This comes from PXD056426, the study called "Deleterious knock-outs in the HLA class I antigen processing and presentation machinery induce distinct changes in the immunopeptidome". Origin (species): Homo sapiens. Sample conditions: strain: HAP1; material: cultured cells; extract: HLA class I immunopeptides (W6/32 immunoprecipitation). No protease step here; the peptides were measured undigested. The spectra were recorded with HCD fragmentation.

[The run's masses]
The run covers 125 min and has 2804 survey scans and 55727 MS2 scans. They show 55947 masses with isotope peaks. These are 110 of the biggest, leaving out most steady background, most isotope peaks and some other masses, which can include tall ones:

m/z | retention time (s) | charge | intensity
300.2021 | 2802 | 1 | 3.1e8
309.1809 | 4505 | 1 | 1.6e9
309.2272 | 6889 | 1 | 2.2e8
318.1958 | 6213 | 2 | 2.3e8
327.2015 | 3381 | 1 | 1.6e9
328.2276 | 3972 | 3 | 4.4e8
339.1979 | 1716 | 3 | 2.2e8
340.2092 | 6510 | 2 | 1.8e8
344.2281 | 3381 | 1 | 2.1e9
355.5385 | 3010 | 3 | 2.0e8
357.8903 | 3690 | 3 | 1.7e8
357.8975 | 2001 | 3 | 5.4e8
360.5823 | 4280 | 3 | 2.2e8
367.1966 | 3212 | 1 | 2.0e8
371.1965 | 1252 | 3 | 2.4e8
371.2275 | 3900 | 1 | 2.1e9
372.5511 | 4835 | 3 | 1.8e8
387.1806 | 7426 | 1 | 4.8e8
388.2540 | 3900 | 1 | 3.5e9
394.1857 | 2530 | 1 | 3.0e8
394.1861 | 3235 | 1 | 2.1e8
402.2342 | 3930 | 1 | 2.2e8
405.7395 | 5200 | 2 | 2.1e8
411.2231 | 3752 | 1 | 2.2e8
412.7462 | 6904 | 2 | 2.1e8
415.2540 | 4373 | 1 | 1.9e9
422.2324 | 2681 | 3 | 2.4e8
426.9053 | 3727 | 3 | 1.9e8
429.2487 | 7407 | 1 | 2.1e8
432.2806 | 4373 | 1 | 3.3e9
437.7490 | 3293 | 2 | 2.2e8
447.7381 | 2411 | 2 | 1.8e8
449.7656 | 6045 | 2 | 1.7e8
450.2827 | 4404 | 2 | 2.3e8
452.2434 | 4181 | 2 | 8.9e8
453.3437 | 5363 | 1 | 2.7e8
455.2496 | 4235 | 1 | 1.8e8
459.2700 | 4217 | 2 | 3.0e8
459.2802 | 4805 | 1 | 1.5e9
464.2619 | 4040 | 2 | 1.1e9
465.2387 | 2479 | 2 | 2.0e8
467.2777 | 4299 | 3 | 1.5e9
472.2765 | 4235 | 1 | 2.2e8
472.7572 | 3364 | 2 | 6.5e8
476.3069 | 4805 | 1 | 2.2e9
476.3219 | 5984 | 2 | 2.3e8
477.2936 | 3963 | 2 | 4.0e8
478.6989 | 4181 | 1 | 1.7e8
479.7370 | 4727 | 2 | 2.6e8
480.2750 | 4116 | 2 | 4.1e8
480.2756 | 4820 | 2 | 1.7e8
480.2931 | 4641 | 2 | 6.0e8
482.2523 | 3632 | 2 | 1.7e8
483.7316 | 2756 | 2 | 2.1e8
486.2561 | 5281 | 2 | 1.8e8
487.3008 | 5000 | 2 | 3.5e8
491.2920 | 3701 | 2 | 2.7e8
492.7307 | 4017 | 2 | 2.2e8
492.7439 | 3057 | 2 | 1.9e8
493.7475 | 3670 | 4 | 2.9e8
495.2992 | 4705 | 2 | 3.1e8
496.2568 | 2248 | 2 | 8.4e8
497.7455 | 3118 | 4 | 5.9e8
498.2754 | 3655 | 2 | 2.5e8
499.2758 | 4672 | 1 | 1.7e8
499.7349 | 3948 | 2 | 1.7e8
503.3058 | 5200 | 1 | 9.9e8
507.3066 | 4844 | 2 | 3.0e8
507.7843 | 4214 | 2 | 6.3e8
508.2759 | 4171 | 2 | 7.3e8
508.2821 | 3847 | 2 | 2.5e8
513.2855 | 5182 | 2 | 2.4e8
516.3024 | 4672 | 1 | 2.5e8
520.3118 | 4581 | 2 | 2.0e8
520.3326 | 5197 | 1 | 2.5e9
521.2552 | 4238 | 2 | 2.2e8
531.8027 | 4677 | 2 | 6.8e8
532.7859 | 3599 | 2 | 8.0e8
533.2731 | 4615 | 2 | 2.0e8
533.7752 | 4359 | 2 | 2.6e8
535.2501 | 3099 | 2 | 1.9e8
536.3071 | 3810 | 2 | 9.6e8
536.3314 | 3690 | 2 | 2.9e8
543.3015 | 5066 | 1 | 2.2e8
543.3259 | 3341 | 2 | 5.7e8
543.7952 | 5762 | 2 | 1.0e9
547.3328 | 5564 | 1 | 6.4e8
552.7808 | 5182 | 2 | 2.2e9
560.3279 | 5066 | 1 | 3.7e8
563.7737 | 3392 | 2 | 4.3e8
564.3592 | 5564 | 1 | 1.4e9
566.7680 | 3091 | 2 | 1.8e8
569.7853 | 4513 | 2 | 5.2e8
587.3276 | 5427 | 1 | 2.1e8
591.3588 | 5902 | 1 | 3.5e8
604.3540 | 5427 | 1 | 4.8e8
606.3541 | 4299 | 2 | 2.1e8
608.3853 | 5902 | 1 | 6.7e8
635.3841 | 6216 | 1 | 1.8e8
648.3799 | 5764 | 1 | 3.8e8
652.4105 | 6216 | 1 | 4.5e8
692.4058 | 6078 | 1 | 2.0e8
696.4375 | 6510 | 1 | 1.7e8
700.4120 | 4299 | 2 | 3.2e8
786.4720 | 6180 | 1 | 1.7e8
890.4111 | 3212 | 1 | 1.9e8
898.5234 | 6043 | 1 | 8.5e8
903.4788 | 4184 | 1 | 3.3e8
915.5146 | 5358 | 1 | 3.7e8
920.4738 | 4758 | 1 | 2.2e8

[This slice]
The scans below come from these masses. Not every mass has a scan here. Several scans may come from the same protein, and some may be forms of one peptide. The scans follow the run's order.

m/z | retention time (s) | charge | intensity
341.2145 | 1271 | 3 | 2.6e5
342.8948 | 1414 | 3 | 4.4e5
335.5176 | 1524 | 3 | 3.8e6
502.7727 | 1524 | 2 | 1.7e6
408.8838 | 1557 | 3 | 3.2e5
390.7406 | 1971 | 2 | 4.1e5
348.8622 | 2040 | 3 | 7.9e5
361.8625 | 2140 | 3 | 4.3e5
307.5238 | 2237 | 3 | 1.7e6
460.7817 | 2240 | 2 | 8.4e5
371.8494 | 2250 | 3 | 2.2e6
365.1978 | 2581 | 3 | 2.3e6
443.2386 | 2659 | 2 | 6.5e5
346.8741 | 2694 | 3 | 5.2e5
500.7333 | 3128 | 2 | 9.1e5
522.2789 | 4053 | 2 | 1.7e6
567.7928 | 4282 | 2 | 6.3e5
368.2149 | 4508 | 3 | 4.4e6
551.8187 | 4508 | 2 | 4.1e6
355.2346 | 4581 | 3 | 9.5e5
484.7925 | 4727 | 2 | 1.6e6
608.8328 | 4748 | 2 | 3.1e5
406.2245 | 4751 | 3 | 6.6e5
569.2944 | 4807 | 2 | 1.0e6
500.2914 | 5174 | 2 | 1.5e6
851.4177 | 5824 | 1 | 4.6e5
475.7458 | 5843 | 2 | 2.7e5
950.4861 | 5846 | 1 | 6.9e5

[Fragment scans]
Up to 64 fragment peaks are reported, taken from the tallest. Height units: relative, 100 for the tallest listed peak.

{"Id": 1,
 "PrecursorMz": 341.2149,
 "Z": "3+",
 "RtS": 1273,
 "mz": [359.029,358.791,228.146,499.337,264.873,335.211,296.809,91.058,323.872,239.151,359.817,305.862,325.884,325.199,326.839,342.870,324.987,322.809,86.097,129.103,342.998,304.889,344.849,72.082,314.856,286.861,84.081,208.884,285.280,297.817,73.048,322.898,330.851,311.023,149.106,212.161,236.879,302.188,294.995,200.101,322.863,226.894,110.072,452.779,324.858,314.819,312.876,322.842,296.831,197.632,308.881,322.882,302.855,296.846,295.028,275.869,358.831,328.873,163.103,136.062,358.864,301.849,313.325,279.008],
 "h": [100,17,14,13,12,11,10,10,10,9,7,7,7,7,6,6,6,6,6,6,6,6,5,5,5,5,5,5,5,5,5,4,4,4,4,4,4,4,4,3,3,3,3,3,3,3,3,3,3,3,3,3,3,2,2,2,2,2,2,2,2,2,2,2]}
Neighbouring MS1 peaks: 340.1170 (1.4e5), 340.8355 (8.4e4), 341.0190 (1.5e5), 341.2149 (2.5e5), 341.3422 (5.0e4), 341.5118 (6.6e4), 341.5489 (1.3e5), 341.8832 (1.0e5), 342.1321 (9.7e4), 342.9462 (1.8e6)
Best hit: RAPPTPRKV [highly likely, 90%]
From: PHD finger protein 10 (PHF10, Q8WUB8)
Interpreted peaks: 228.146 [b2], 499.337 [y4], 335.211 [parent-H2O³⁺], 325.199 [b3], 72.082 [imm. V], 84.081 [imm. K-NH3], 452.779 [b8²⁺], 163.103 [b3²⁺]

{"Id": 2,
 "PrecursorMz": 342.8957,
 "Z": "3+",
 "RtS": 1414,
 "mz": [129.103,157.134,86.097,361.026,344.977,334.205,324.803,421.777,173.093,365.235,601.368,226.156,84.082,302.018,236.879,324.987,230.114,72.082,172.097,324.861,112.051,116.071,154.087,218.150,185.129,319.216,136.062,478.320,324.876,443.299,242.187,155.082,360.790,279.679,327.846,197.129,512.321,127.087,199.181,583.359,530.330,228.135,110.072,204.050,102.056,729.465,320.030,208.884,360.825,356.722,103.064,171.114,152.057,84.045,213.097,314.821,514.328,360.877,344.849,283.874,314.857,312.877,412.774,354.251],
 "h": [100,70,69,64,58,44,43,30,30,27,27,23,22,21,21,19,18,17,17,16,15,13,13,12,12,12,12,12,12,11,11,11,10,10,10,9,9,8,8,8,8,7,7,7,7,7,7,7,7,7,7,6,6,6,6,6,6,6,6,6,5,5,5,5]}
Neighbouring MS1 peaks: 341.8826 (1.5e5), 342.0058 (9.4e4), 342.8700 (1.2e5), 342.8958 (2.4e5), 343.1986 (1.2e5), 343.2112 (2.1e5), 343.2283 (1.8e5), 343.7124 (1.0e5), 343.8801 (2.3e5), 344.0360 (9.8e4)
Best hit: ALLKASPKKA [almost certain, 99%]
From: Large ribosomal subunit protein eL14 (RPL14, P50914)
Interpreted peaks: 157.134 [a2], 86.097 [imm. L/I], 421.777 [y8²⁺], 365.235 [y7²⁺], 601.368 [y6], 84.082 [imm. K-NH3], 218.150 [y2], 185.129 [b2], 319.216 [y9³⁺], 478.320 [y9²⁺], 443.299 [y4], 512.321 [y5-H2O], 583.359 [y6-H2O], 530.330 [y5], 729.465 [y7], 356.722 [y7-NH3²⁺], 412.774 [y8-H2O²⁺], 354.251 [int PKK]

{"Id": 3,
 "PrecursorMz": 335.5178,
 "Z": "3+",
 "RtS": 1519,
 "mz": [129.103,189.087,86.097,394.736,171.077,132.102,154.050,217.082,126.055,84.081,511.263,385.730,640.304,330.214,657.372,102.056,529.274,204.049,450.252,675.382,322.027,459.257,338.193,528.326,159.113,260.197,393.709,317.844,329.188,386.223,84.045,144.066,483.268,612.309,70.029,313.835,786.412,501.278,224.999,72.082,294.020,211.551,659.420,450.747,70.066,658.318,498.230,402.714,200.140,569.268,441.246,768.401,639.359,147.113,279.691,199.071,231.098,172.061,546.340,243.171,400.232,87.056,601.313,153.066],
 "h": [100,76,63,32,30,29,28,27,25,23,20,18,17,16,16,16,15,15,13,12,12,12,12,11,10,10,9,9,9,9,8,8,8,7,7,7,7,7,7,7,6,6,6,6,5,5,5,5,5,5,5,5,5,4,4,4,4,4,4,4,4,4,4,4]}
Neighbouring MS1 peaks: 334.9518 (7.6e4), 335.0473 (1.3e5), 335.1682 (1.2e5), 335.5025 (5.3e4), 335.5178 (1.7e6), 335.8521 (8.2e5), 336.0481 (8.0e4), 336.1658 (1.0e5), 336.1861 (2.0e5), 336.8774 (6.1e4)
Best hit: SEETRAAKL [almost certain, 99%]
From: Proline/serine-rich coiled-coil protein 1 (PSRC1, Q6PGN9)
Interpreted peaks: 189.087 [a2], 86.097 [imm. L/I], 394.736 [y7²⁺], 132.102 [y1], 217.082 [b2], 84.081 [imm. K-NH3], 385.730 [y7-H2O²⁺], 330.214 [y6²⁺], 102.056 [imm. E], 450.252 [y8-H2O²⁺], 459.257 [y8²⁺], 260.197 [y2], 386.223 [y7-NH3²⁺], 84.045 [imm. E-H2O], 659.420 [y6], 450.747 [y8-NH3²⁺], 279.691 [y5²⁺], 199.071 [b2-H2O], 243.171 [y2-NH3], 400.232 [int TRAA]

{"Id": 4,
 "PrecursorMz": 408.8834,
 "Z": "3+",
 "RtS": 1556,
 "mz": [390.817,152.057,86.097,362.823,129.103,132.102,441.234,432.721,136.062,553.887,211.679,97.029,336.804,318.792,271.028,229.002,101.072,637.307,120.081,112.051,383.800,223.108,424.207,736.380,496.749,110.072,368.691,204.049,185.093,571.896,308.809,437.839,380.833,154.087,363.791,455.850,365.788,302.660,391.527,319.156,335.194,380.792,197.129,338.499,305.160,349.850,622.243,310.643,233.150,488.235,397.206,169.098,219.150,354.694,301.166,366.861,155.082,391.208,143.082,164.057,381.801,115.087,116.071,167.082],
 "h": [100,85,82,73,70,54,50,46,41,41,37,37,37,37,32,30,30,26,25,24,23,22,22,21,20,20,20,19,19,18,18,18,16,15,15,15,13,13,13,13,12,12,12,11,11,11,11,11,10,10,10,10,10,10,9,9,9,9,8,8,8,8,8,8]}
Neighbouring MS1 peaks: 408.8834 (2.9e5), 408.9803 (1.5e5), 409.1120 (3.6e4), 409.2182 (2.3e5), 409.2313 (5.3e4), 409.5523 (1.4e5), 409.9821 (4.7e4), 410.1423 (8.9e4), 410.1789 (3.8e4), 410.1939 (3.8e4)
Best hit: KENQHVQQTL [almost certain, 99%]
From: F-box only protein 5 (FBXO5, Q9UKT4)
Interpreted peaks: 86.097 [imm. L/I], 132.102 [y1], 432.721 [b7²⁺], 101.072 [imm. Q], 637.307 [b5], 424.207 [b7-NH3²⁺], 736.380 [b6], 496.749 [b8²⁺], 110.072 [imm. H], 368.691 [b6²⁺], 319.156 [b5²⁺], 310.643 [b5-NH3²⁺], 233.150 [y2], 488.235 [b8-NH3²⁺]

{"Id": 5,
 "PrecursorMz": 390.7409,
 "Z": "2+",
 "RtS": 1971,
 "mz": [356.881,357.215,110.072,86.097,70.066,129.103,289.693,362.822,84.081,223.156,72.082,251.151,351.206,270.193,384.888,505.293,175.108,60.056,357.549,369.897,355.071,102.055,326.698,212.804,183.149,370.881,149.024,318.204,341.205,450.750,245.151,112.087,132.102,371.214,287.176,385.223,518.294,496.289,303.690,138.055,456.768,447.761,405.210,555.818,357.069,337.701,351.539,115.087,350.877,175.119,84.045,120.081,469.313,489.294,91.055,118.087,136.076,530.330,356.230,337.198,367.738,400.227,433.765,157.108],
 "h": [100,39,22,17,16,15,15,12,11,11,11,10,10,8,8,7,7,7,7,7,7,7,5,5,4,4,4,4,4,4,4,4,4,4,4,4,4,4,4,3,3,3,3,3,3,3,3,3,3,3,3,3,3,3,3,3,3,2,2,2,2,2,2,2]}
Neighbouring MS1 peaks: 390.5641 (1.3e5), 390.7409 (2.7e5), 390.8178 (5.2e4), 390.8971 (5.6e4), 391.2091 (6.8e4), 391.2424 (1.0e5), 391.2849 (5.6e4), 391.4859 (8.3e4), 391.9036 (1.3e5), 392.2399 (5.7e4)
Best hit: HLGKAVGV [more likely than not, 70%]
From: Transmembrane protein 65 (TMEM65, Q6PI78), if the peptide is right
Interpreted peaks: 110.072 [imm. H], 86.097 [imm. L/I], 84.081 [imm. K-NH3], 223.156 [a2], 72.082 [imm. V], 251.151 [b2], 175.108 [y2], 245.151 [b5-H2O²⁺], 303.690 [b6²⁺], 489.294 [b5-H2O], 118.087 [y1], 530.330 [y6]

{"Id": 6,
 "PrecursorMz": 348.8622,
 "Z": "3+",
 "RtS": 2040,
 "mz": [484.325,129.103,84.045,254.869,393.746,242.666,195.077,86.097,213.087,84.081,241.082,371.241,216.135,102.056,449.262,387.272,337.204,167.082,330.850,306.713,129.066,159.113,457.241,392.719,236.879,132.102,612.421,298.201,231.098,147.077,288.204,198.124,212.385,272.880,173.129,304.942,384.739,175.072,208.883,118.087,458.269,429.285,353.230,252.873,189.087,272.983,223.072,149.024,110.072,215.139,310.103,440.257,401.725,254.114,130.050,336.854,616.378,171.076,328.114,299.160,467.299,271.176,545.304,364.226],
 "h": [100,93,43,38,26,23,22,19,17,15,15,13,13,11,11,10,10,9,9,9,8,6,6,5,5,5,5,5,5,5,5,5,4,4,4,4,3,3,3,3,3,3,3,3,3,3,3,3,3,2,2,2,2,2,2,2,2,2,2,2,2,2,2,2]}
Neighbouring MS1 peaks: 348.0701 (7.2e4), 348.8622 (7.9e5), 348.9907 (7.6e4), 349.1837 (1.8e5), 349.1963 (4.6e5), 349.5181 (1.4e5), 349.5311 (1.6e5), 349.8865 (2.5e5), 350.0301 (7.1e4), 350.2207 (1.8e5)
Best hit: EESSKPVRL [almost certain, 99%]
From: General transcription factor IIF subunit 2 (GTF2F2, P13984)
Interpreted peaks: 484.325 [y4], 84.045 [imm. E-H2O], 393.746 [y7²⁺], 242.666 [y4²⁺], 86.097 [imm. L/I], 84.081 [imm. K-NH3], 241.082 [b2-H2O], 216.135 [int SK], 102.056 [a1], 449.262 [y8-H2O²⁺], 387.272 [y3], 306.713 [y5²⁺], 457.241 [b8²⁺], 132.102 [y1], 612.421 [y5], 298.201 [y5-NH3²⁺], 231.098 [a2], 147.077 [int SS-CO], 288.204 [y2], 198.124 [int SK-H2O], 384.739 [y7-H2O²⁺], 175.072 [int SS], 458.269 [y8²⁺], 353.230 [int PVR], 328.114 [b3-H2O], 467.299 [y4-NH3], 271.176 [y2-NH3]

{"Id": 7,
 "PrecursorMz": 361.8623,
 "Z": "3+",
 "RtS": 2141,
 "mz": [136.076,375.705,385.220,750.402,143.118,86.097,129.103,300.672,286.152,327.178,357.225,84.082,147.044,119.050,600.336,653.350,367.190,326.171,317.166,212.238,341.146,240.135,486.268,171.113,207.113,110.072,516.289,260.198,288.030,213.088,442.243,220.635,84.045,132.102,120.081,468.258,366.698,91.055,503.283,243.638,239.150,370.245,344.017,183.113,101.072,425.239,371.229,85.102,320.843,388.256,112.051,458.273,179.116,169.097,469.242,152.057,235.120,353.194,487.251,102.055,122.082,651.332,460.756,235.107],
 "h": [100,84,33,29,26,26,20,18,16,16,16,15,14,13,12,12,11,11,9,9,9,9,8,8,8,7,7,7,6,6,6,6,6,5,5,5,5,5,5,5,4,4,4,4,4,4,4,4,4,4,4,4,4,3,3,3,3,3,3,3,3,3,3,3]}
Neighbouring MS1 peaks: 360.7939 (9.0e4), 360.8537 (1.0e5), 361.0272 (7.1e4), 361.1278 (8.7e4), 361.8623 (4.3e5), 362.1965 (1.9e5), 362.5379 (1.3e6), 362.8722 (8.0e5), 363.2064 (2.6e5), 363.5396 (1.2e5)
Best hit: YAVPHRNQV [highly likely, 95%]
From: Centrosomal protein of 89 kDa (CEP89, Q96ST8)
Interpreted peaks: 136.076 [imm. Y], 375.705 [y6²⁺], 750.402 [y6], 143.118 [int AV-CO], 327.178 [y5²⁺], 653.350 [y5], 367.190 [y6-NH3²⁺], 171.113 [int AV], 207.113 [a2], 110.072 [imm. H], 516.289 [y4], 84.045 [imm. Q-NH3], 101.072 [imm. Q], 425.239 [y7²⁺], 235.120 [int PH], 460.756 [y8²⁺], 235.107 [b2]

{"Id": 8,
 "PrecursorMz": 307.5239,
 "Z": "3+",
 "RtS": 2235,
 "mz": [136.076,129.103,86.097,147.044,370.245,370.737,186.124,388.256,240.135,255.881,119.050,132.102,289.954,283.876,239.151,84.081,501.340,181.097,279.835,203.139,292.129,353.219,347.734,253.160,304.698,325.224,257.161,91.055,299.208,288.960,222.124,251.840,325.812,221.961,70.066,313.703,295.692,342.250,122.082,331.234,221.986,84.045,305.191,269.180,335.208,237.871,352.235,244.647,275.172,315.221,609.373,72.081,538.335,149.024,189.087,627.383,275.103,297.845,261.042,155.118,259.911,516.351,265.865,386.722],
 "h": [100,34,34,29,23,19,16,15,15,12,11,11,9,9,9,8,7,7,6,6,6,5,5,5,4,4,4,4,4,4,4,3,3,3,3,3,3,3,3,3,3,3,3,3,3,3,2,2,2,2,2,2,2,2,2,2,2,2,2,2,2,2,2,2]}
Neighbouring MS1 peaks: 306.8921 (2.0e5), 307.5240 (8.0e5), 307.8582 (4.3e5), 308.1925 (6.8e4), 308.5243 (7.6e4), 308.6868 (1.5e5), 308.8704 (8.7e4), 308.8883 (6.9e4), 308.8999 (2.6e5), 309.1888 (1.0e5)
Best hit: YQKIGKAL [almost certain, 99%]
From: Sorting nexin-9 (SNX9, Q9Y5X1)
Interpreted peaks: 136.076 [imm. Y], 86.097 [imm. L/I], 370.245 [y4-H2O], 370.737 [y7-NH3²⁺], 186.124 [int GK], 388.256 [y4], 132.102 [y1], 84.081 [imm. K-NH3], 501.340 [y5], 203.139 [y2], 292.129 [b2], 257.161 [int QK], 299.208 [int KIG], 331.234 [y3], 84.045 [imm. Q-NH3], 315.221 [y6²⁺], 275.103 [b2-NH3], 386.722 [b7-NH3²⁺]

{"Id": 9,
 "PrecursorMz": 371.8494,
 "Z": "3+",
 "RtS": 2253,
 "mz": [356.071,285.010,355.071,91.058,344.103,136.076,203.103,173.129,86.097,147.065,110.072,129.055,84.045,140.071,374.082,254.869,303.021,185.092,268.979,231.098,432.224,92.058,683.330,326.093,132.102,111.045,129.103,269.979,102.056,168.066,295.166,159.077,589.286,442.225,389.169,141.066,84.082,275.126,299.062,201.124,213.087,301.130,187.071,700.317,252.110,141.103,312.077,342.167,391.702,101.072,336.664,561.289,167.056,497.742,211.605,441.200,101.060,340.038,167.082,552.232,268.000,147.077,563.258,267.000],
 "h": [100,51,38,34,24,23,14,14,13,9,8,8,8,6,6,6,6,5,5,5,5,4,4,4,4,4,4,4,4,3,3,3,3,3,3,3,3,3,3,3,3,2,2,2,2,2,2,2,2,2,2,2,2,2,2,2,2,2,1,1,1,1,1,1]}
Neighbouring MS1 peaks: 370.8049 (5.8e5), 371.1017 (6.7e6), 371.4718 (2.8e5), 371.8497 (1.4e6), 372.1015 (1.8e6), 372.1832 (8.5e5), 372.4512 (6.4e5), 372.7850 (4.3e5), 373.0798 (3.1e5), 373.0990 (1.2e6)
Best hit: TETVNHHYL [almost certain, 99%]
From: General transcription factor 3C polypeptide 2 (GTF3C2, Q8WUA4)
Interpreted peaks: 136.076 [imm. Y], 203.103 [a2], 86.097 [imm. L/I], 110.072 [imm. H], 84.045 [imm. E-H2O], 231.098 [b2], 432.224 [y3], 683.330 [y5], 132.102 [y1], 102.056 [imm. E], 295.166 [y2], 442.225 [y7²⁺], 213.087 [b2-H2O], 342.167 [y5²⁺], 391.702 [y6²⁺], 497.742 [y8-H2O²⁺]

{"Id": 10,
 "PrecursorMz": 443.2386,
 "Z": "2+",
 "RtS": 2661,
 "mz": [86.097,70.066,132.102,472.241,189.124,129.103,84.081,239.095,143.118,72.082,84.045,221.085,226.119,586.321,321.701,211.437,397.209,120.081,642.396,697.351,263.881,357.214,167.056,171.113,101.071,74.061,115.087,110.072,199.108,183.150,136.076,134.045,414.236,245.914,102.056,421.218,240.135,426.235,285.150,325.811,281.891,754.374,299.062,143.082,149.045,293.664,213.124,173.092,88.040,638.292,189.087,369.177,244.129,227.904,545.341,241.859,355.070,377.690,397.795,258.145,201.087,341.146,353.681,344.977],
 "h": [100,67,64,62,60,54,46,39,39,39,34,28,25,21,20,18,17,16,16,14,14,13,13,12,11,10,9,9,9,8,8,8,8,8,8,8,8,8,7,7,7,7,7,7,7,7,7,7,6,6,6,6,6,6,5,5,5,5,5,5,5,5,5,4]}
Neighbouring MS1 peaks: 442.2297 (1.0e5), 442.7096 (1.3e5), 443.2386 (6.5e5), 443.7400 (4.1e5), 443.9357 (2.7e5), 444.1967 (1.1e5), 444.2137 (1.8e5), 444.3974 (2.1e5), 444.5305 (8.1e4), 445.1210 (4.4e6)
Best hit: KEVDPQGL [almost certain, 98%]
From: Dynamin-2 (DNM2, P50570) (or a close relative)
Interpreted peaks: 86.097 [imm. L/I], 70.066 [imm. P], 132.102 [y1], 472.241 [b4], 189.124 [y2], 84.081 [imm. K-NH3], 72.082 [imm. V], 84.045 [imm. E-H2O], 226.119 [int PQ], 397.209 [y4-NH3], 697.351 [b6], 357.214 [b3], 171.113 [y2-H2O], 101.071 [imm. Q], 414.236 [y4], 102.056 [imm. E], 240.135 [b2-H2O], 285.150 [b5²⁺], 754.374 [b7], 88.040 [imm. D], 369.177 [b7-NH3²⁺], 377.690 [b7²⁺], 258.145 [b2], 341.146 [int DPQ]

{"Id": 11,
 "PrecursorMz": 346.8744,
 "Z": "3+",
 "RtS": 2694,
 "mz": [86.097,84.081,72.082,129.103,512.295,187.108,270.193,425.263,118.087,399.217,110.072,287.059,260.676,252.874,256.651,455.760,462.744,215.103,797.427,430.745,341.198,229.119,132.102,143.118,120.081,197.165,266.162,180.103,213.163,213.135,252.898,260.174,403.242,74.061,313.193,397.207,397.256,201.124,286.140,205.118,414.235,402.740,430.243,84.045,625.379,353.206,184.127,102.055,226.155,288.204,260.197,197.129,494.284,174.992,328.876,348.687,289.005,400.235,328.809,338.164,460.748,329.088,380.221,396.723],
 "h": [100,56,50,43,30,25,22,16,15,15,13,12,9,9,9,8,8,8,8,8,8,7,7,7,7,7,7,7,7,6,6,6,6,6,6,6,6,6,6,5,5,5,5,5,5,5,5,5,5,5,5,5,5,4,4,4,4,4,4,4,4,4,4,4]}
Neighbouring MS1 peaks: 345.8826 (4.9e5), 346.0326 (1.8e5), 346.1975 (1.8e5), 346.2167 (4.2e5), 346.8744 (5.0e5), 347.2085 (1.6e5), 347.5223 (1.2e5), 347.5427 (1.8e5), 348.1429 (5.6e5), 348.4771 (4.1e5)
Best hit: KLGDISHRL [almost certain, 99%]
From: Centrosomal protein of 89 kDa (CEP89, Q96ST8)
Interpreted peaks: 86.097 [imm. L/I], 84.081 [imm. K-NH3], 512.295 [y4], 270.193 [y2-H2O], 425.263 [y3], 399.217 [y7²⁺], 110.072 [imm. H], 256.651 [y4²⁺], 455.760 [y8²⁺], 797.427 [y7], 341.198 [parent-NH3³⁺], 132.102 [y1], 213.135 [y3²⁺], 313.193 [y5²⁺], 397.207 [b4-NH3], 286.140 [int LGD], 414.235 [b4], 625.379 [y5], 288.204 [y2], 494.284 [y4-H2O]

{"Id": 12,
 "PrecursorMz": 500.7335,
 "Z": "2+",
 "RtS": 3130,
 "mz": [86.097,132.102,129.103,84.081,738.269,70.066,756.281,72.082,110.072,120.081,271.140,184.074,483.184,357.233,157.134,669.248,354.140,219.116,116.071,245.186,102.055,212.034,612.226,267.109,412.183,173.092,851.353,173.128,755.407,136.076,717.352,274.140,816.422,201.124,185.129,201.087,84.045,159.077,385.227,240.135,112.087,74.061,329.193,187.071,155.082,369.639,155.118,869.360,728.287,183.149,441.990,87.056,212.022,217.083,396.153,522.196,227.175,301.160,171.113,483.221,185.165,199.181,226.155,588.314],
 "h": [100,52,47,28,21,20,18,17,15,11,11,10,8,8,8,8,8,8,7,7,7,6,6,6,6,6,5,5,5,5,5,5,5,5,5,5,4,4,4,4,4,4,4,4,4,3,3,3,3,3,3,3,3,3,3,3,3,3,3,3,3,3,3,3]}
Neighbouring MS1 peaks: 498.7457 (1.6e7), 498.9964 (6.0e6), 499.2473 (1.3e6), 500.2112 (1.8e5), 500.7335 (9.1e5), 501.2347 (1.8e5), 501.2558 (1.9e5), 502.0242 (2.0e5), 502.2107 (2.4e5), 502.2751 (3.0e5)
Best hit: SEHEEGSLL [almost certain, 99%]
From: F-box only protein 5 (FBXO5, Q9UKT4)
Interpreted peaks: 86.097 [imm. L/I], 132.102 [y1], 738.269 [b7-H2O], 756.281 [b7], 110.072 [imm. H], 483.184 [b4], 669.248 [b6], 354.140 [b3], 245.186 [y2], 102.055 [imm. E], 612.226 [b5], 267.109 [int EH], 851.353 [b8-H2O], 173.128 [int SL-CO], 201.124 [int SL], 84.045 [imm. E-H2O], 159.077 [int EG-CO], 187.071 [int EG], 369.639 [b7-H2O²⁺], 869.360 [b8], 728.287 [a7], 217.083 [b2], 396.153 [int EHE], 227.175 [y2-H2O]

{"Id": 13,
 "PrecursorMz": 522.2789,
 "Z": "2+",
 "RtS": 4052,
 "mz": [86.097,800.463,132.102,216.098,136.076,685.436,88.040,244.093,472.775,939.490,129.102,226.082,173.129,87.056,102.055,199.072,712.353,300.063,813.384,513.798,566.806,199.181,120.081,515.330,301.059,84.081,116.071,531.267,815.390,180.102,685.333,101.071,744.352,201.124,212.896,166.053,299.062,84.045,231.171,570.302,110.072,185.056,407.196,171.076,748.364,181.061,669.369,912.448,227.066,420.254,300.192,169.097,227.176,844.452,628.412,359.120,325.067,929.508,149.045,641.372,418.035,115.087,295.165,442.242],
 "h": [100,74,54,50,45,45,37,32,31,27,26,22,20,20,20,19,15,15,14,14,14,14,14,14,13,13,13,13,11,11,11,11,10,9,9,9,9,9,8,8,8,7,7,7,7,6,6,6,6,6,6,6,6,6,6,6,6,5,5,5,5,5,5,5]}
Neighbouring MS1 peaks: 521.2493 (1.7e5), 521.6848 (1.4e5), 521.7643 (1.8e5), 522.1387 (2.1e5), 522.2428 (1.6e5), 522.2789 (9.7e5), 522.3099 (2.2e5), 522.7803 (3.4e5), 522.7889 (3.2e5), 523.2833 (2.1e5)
Best hit: NEDGLRQVL [almost certain, 99%]
From: DNA replication complex GINS protein PSF1 (GINS1, Q14691)
Interpreted peaks: 86.097 [imm. L/I], 800.463 [y7], 132.102 [y1], 216.098 [a2], 685.436 [y6], 88.040 [imm. D], 244.093 [b2], 226.082 [b2-H2O], 87.056 [a1], 102.055 [imm. E], 813.384 [b7], 515.330 [y4], 685.333 [b6], 101.071 [imm. Q], 84.045 [imm. E-H2O], 231.171 [y2], 407.196 [b7²⁺], 912.448 [b8], 227.066 [b2-NH3], 628.412 [y5], 359.120 [b3], 929.508 [y8], 442.242 [int DGLR]

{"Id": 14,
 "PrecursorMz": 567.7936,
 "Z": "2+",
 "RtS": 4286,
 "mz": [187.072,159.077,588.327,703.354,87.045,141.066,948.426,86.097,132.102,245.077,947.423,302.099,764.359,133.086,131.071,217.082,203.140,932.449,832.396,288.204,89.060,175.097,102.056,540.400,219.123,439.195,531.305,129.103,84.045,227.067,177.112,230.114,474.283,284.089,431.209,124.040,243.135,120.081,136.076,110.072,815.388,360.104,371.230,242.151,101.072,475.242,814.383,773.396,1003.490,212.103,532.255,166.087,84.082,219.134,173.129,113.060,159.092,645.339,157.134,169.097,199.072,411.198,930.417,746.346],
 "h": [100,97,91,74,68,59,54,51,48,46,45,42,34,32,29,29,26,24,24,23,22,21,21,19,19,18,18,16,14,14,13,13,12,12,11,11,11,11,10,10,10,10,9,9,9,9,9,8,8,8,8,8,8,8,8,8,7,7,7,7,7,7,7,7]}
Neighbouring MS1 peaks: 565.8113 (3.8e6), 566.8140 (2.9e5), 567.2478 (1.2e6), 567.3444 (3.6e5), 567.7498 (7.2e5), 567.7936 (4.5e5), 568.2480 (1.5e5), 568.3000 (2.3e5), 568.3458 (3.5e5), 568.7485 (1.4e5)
Best hit: TEAHPIDPAAL [almost certain, 99%]
From: ER degradation-enhancing alpha-mannosidase-like protein 2 (EDEM2, Q9BV94)
Interpreted peaks: 86.097 [imm. L/I], 132.102 [y1], 764.359 [b7], 203.140 [y2], 932.449 [b9], 102.056 [imm. E], 439.195 [b4], 84.045 [imm. E-H2O], 431.209 [b8²⁺], 110.072 [imm. H], 371.230 [y4], 1003.490 [b10], 411.198 [a4], 746.346 [b7-H2O]
Likely interfering peptide: GEDEDGGWRL/2 at m/z 567.25, with 187.072 [b2], 288.204 [y2], 302.099 [b3], 474.283 [y3], 531.305 [y4], 588.327 [y5], 703.354 [y6], 832.396 [y7], 947.423 [y8]

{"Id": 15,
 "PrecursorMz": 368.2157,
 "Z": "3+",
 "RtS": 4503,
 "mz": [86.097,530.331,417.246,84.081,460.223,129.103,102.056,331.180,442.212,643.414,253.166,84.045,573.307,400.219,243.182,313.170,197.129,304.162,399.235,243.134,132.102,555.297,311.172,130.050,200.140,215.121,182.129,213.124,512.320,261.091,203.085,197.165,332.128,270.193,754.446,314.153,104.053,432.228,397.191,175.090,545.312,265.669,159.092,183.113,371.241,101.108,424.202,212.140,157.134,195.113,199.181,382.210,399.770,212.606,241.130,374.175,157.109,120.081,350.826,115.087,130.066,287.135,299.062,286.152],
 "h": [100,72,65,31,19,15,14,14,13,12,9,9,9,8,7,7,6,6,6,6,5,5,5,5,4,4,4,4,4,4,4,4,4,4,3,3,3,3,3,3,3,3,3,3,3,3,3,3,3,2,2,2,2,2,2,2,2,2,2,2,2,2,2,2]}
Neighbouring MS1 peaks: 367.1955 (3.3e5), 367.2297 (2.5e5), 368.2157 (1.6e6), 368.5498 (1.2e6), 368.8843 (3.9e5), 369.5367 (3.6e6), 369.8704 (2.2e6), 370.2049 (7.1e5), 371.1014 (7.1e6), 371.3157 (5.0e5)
Best hit: KAMELIREL [almost certain, 99%]
From: DNA replication complex GINS protein PSF1 (GINS1, Q14691)
Interpreted peaks: 86.097 [imm. L/I], 530.331 [y4], 417.246 [y3], 84.081 [imm. K-NH3], 460.223 [b4], 102.056 [imm. E], 331.180 [b3], 442.212 [b4-H2O], 643.414 [y5], 84.045 [imm. E-H2O], 573.307 [b5], 400.219 [y3-NH3], 313.170 [b3-H2O], 399.235 [y3-H2O], 243.134 [y2-H2O], 132.102 [y1], 555.297 [b5-H2O], 200.140 [b2], 182.129 [b2-H2O], 512.320 [y4-H2O], 261.091 [int ME], 203.085 [int AM], 332.128 [int AME], 270.193 [int IR], 754.446 [y6-H2O], 314.153 [b3-NH3], 104.053 [imm. M], 432.228 [a4], 175.090 [int AM-CO], 545.312 [a5], 265.669 [y4²⁺], 183.113 [b2-NH3], 101.108 [a1], 374.175 [int MEL], 286.152 [int RE]

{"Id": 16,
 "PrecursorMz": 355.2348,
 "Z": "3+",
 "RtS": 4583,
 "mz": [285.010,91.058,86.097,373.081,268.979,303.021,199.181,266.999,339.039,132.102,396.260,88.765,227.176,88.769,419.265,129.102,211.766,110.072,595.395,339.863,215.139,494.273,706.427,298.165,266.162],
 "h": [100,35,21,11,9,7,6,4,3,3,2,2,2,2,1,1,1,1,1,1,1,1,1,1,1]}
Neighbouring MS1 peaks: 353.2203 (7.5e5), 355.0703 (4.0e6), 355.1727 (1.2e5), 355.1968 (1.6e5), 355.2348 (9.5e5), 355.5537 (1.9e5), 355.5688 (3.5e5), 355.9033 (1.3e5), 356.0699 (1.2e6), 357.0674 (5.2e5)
Best hit: ILLEHKVVL [highly likely, 90%]
From: MAP kinase-activating death domain protein (MADD, Q8WXG6)
Interpreted peaks: 86.097 [imm. L/I], 199.181 [a2], 132.102 [y1], 227.176 [b2], 419.265 [y7²⁺], 110.072 [imm. H], 595.395 [y5], 706.427 [y6-H2O]

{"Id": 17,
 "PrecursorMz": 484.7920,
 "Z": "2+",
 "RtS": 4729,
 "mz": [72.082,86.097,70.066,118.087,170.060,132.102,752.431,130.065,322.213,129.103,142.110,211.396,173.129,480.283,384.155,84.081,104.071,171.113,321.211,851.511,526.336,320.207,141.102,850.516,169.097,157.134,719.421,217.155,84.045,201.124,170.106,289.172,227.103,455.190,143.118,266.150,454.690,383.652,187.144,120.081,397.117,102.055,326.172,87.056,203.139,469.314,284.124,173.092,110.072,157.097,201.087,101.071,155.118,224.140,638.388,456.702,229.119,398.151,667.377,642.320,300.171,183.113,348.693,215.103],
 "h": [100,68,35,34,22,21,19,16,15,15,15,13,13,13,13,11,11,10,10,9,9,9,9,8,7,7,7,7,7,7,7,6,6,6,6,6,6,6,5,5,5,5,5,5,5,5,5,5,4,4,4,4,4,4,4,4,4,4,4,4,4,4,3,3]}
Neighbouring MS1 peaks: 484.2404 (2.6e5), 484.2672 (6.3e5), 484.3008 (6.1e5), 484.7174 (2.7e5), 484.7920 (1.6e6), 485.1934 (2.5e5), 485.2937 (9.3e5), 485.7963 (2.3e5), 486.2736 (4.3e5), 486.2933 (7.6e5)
Best hit: KINIGPEVV [highly likely, 95%]
From: Shieldin complex subunit 2 (SHLD2, Q86V20)
Interpreted peaks: 72.082 [imm. V], 86.097 [imm. L/I], 70.066 [imm. P], 118.087 [y1], 752.431 [b7], 84.081 [imm. K-NH3], 171.113 [int IG], 526.336 [b5], 217.155 [y2], 84.045 [imm. E-H2O], 201.124 [int EV-CO], 227.103 [int PE], 143.118 [int IG-CO], 102.055 [imm. E], 326.172 [int PEV], 87.056 [imm. N], 469.314 [b4], 284.124 [int GPE], 229.119 [int EV]

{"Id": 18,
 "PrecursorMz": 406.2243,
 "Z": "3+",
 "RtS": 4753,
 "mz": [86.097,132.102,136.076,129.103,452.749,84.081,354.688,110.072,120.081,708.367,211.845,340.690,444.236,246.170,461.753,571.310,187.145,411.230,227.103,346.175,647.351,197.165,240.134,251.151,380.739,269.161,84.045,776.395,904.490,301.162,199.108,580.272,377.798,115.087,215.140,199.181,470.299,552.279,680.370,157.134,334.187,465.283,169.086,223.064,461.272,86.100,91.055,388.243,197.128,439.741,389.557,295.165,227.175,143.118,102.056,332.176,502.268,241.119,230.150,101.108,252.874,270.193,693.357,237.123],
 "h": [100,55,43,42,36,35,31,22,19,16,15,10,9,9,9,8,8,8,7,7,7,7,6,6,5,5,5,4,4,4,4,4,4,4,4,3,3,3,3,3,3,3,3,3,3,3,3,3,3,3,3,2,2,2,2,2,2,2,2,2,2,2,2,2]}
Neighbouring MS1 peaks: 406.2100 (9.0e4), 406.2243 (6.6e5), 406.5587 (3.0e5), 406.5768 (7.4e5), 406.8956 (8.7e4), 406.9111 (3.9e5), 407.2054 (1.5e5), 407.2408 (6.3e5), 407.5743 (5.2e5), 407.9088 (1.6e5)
Best hit: KEAELHLTYL [almost certain, 99%]
From: RING finger protein 214 (RNF214, Q8ND24)
Interpreted peaks: 86.097 [imm. L/I], 132.102 [y1], 136.076 [imm. Y], 452.749 [b8-H2O²⁺], 84.081 [imm. K-NH3], 354.688 [b6²⁺], 110.072 [imm. H], 708.367 [b6], 461.753 [b8²⁺], 571.310 [b5], 187.145 [int LT-CO], 411.230 [b7²⁺], 346.175 [b6-NH3²⁺], 240.134 [b2-H2O], 251.151 [int LH], 84.045 [imm. E-H2O], 904.490 [b8-H2O], 215.140 [int LT], 680.370 [a6], 465.283 [int LHLT], 197.128 [int LT-H2O], 295.165 [y2], 102.056 [imm. E], 241.119 [b2-NH3], 230.150 [a2], 101.108 [a1]

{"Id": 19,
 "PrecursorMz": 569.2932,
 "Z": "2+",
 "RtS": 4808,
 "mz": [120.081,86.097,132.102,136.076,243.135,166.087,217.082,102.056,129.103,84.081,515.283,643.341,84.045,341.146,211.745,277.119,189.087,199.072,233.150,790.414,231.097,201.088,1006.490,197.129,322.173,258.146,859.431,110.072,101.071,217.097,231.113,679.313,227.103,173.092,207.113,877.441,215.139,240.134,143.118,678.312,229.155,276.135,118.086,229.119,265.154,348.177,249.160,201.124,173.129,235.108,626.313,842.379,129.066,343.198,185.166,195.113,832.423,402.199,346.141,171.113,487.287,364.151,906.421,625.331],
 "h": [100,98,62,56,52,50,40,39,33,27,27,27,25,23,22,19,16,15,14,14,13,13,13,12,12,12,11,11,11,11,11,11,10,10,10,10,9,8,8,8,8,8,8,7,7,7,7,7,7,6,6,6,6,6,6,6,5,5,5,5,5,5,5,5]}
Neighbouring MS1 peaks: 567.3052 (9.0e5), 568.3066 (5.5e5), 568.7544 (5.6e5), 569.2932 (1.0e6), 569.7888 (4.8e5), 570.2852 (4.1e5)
Best hit: KESGIQFSEL [almost certain, 99%]
From: Lysine-specific histone demethylase 2 (KDM1B, Q8NB78)
Interpreted peaks: 120.081 [imm. F], 86.097 [imm. L/I], 132.102 [y1], 243.135 [y2-H2O], 217.082 [int ES], 102.056 [imm. E], 84.081 [imm. K-NH3], 515.283 [b5], 643.341 [b6], 84.045 [imm. E-H2O], 189.087 [int ES-CO], 199.072 [int ES-H2O], 790.414 [b7], 1006.490 [b9], 322.173 [b6²⁺], 258.146 [b2], 859.431 [b8-H2O], 101.071 [imm. Q], 217.097 [int FS-H2O], 207.113 [int FS-CO], 877.441 [b8], 240.134 [b2-H2O], 143.118 [int GI-CO], 276.135 [int QF], 348.177 [y3], 235.108 [int FS], 626.313 [b6-NH3], 402.199 [b4], 346.141 [int FSE-H2O], 171.113 [int GI], 487.287 [a5], 364.151 [int FSE], 625.331 [b6-H2O]

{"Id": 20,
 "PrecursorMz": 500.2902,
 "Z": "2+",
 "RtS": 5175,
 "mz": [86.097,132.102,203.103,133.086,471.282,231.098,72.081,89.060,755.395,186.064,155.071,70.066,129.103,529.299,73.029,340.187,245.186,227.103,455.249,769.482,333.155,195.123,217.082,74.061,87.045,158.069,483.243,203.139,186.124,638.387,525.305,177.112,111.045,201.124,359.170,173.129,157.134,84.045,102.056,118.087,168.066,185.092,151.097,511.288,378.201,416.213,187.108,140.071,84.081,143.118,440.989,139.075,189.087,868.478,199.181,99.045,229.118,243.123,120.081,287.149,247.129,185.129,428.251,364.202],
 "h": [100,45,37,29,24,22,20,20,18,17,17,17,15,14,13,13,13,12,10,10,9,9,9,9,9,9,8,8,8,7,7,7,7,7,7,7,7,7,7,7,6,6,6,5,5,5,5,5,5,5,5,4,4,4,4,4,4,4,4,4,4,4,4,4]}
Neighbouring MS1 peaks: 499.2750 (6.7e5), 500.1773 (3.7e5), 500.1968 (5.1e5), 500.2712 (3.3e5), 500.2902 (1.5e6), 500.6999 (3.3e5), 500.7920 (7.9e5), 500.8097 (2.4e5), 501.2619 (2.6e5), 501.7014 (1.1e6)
Best hit: TEGKIPELL [highly likely, 85%] or KGEITPELL [less likely, 10%]
From: Leukocyte elastase inhibitor (SERPINB1, P30740)
Interpreted peaks for the leading candidate: 86.097 [imm. L/I], 132.102 [y1], 203.103 [a2], 471.282 [y4], 231.098 [b2], 755.395 [b7], 70.066 [imm. P], 529.299 [b5], 340.187 [int IPE], 245.186 [y2], 227.103 [int PE], 769.482 [y7], 74.061 [a1], 186.124 [int GK], 84.045 [imm. E-H2O], 102.056 [imm. E], 511.288 [b5-H2O], 378.201 [b7²⁺], 416.213 [b4], 84.081 [imm. K-NH3], 868.478 [b8], 428.251 [int EGKI]

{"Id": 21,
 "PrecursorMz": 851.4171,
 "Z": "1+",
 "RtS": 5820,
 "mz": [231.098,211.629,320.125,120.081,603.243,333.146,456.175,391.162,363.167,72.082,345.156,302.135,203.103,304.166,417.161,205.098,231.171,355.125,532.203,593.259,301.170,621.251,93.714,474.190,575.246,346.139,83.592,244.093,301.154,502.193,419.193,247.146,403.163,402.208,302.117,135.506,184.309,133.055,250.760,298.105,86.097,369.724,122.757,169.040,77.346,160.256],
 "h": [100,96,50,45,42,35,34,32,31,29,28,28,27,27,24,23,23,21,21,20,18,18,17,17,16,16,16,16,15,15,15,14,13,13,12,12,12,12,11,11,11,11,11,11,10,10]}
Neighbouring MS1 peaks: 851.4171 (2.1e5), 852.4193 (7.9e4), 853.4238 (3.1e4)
Best hit: TEADGFVL [almost certain, 98%]
From: UBAP1-MVB12-associated (UMA)-domain containing protein 1 (UMAD1, C9J7I0)
Interpreted peaks: 231.098 [b2], 320.125 [int DGF], 120.081 [imm. F], 603.243 [b6-H2O], 456.175 [b5-H2O], 391.162 [int ADGF], 72.082 [imm. V], 302.135 [b3], 203.103 [a2], 304.166 [int GFV], 417.161 [b4], 231.171 [y2], 593.259 [a6], 621.251 [b6], 474.190 [b5], 244.093 [int ADG], 419.193 [int DGFV], 86.097 [imm. L/I]

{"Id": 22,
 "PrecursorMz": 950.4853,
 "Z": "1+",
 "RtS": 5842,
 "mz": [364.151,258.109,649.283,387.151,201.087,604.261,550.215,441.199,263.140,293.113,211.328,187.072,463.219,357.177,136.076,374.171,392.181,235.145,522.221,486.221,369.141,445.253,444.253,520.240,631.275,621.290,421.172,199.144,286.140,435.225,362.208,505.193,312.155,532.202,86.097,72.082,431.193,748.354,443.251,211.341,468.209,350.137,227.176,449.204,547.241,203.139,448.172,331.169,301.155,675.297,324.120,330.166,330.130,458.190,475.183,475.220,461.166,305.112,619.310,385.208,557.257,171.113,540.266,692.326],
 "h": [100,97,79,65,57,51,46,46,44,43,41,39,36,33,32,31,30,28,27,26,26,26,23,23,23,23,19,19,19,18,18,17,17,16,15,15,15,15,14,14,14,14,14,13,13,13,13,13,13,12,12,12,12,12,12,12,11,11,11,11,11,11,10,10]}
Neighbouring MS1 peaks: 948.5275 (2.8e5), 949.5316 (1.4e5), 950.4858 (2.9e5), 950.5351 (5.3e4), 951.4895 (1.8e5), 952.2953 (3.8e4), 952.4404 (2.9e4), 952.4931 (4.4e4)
Best hit: GEAEYVVAL [almost certain, 99%]
From: RNA helicase aquarius (AQR, O60306)
Interpreted peaks: 364.151 [int AEY], 258.109 [b3], 649.283 [b6], 387.151 [b4], 550.215 [b5], 187.072 [b2], 463.219 [int AEYV], 136.076 [imm. Y], 374.171 [int EYV-H2O], 392.181 [int EYV], 522.221 [a5], 369.141 [b4-H2O], 631.275 [b6-H2O], 621.290 [a6], 362.208 [int YVV], 532.202 [b5-H2O], 86.097 [imm. L/I], 72.082 [imm. V], 748.354 [b7], 203.139 [y2], 330.130 [int EAE]

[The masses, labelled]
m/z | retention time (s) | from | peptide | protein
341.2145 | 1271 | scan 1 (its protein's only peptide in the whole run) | RAPPTPRKV | PHF10 (rests on one peptide)
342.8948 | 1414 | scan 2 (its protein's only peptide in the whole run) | ALLKASPKKA | RPL14 (rests on one peptide)
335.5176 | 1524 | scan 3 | SEETRAAKL | PSRC1
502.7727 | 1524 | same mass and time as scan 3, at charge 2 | SEETRAAKL | PSRC1
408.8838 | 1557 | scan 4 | KENQHVQQTL | FBXO5
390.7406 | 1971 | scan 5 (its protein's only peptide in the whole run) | HLGKAVGV (uncertain) | TMEM65, if the peptide is right (rests on one peptide)
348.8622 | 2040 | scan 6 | EESSKPVRL | GTF2F2
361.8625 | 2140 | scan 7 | YAVPHRNQV | CEP89
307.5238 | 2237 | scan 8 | YQKIGKAL | SNX9
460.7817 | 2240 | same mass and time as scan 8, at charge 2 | YQKIGKAL | SNX9
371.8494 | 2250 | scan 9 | TETVNHHYL | GTF3C2
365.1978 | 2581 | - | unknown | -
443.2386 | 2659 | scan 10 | KEVDPQGL | DNM2 (or a close relative)
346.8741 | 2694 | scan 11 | KLGDISHRL | CEP89
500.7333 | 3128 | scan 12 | SEHEEGSLL | FBXO5
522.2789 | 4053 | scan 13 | NEDGLRQVL | GINS1
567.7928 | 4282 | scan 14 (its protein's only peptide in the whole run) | TEAHPIDPAAL | EDEM2 (rests on one peptide)
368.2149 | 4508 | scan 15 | KAMELIREL | GINS1
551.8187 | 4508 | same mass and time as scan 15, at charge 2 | KAMELIREL | GINS1
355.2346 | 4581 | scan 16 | ILLEHKVVL | MADD
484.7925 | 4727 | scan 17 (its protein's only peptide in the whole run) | KINIGPEVV | SHLD2 (rests on one peptide)
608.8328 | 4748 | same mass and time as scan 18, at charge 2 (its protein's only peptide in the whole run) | KEAELHLTYL | RNF214 (rests on one peptide)
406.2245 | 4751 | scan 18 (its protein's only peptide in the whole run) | KEAELHLTYL | RNF214 (rests on one peptide)
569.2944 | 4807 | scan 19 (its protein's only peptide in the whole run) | KESGIQFSEL | KDM1B (rests on one peptide)
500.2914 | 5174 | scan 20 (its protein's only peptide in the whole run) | TEGKIPELL | SERPINB1 (rests on one peptide)
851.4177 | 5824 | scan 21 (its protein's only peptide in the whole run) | TEADGFVL | UMAD1 (rests on one peptide)
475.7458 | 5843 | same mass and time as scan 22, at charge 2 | GEAEYVVAL | AQR
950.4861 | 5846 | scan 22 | GEAEYVVAL | AQR

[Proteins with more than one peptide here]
- Scans 4 and 12: 2 peptides of F-box only protein 5 (FBXO5, Q9UKT4). These scans cover residues 118-127 and 157-165 of its 447 residues.
- Scans 7 and 11: 2 peptides of Centrosomal protein of 89 kDa (CEP89, Q96ST8). These scans cover residues 157-165 and 664-672 of its 783 residues.
- Scans 13 and 15: 2 peptides of DNA replication complex GINS protein PSF1 (GINS1, Q14691). These scans cover residues 5-13 and 25-33 of its 196 residues.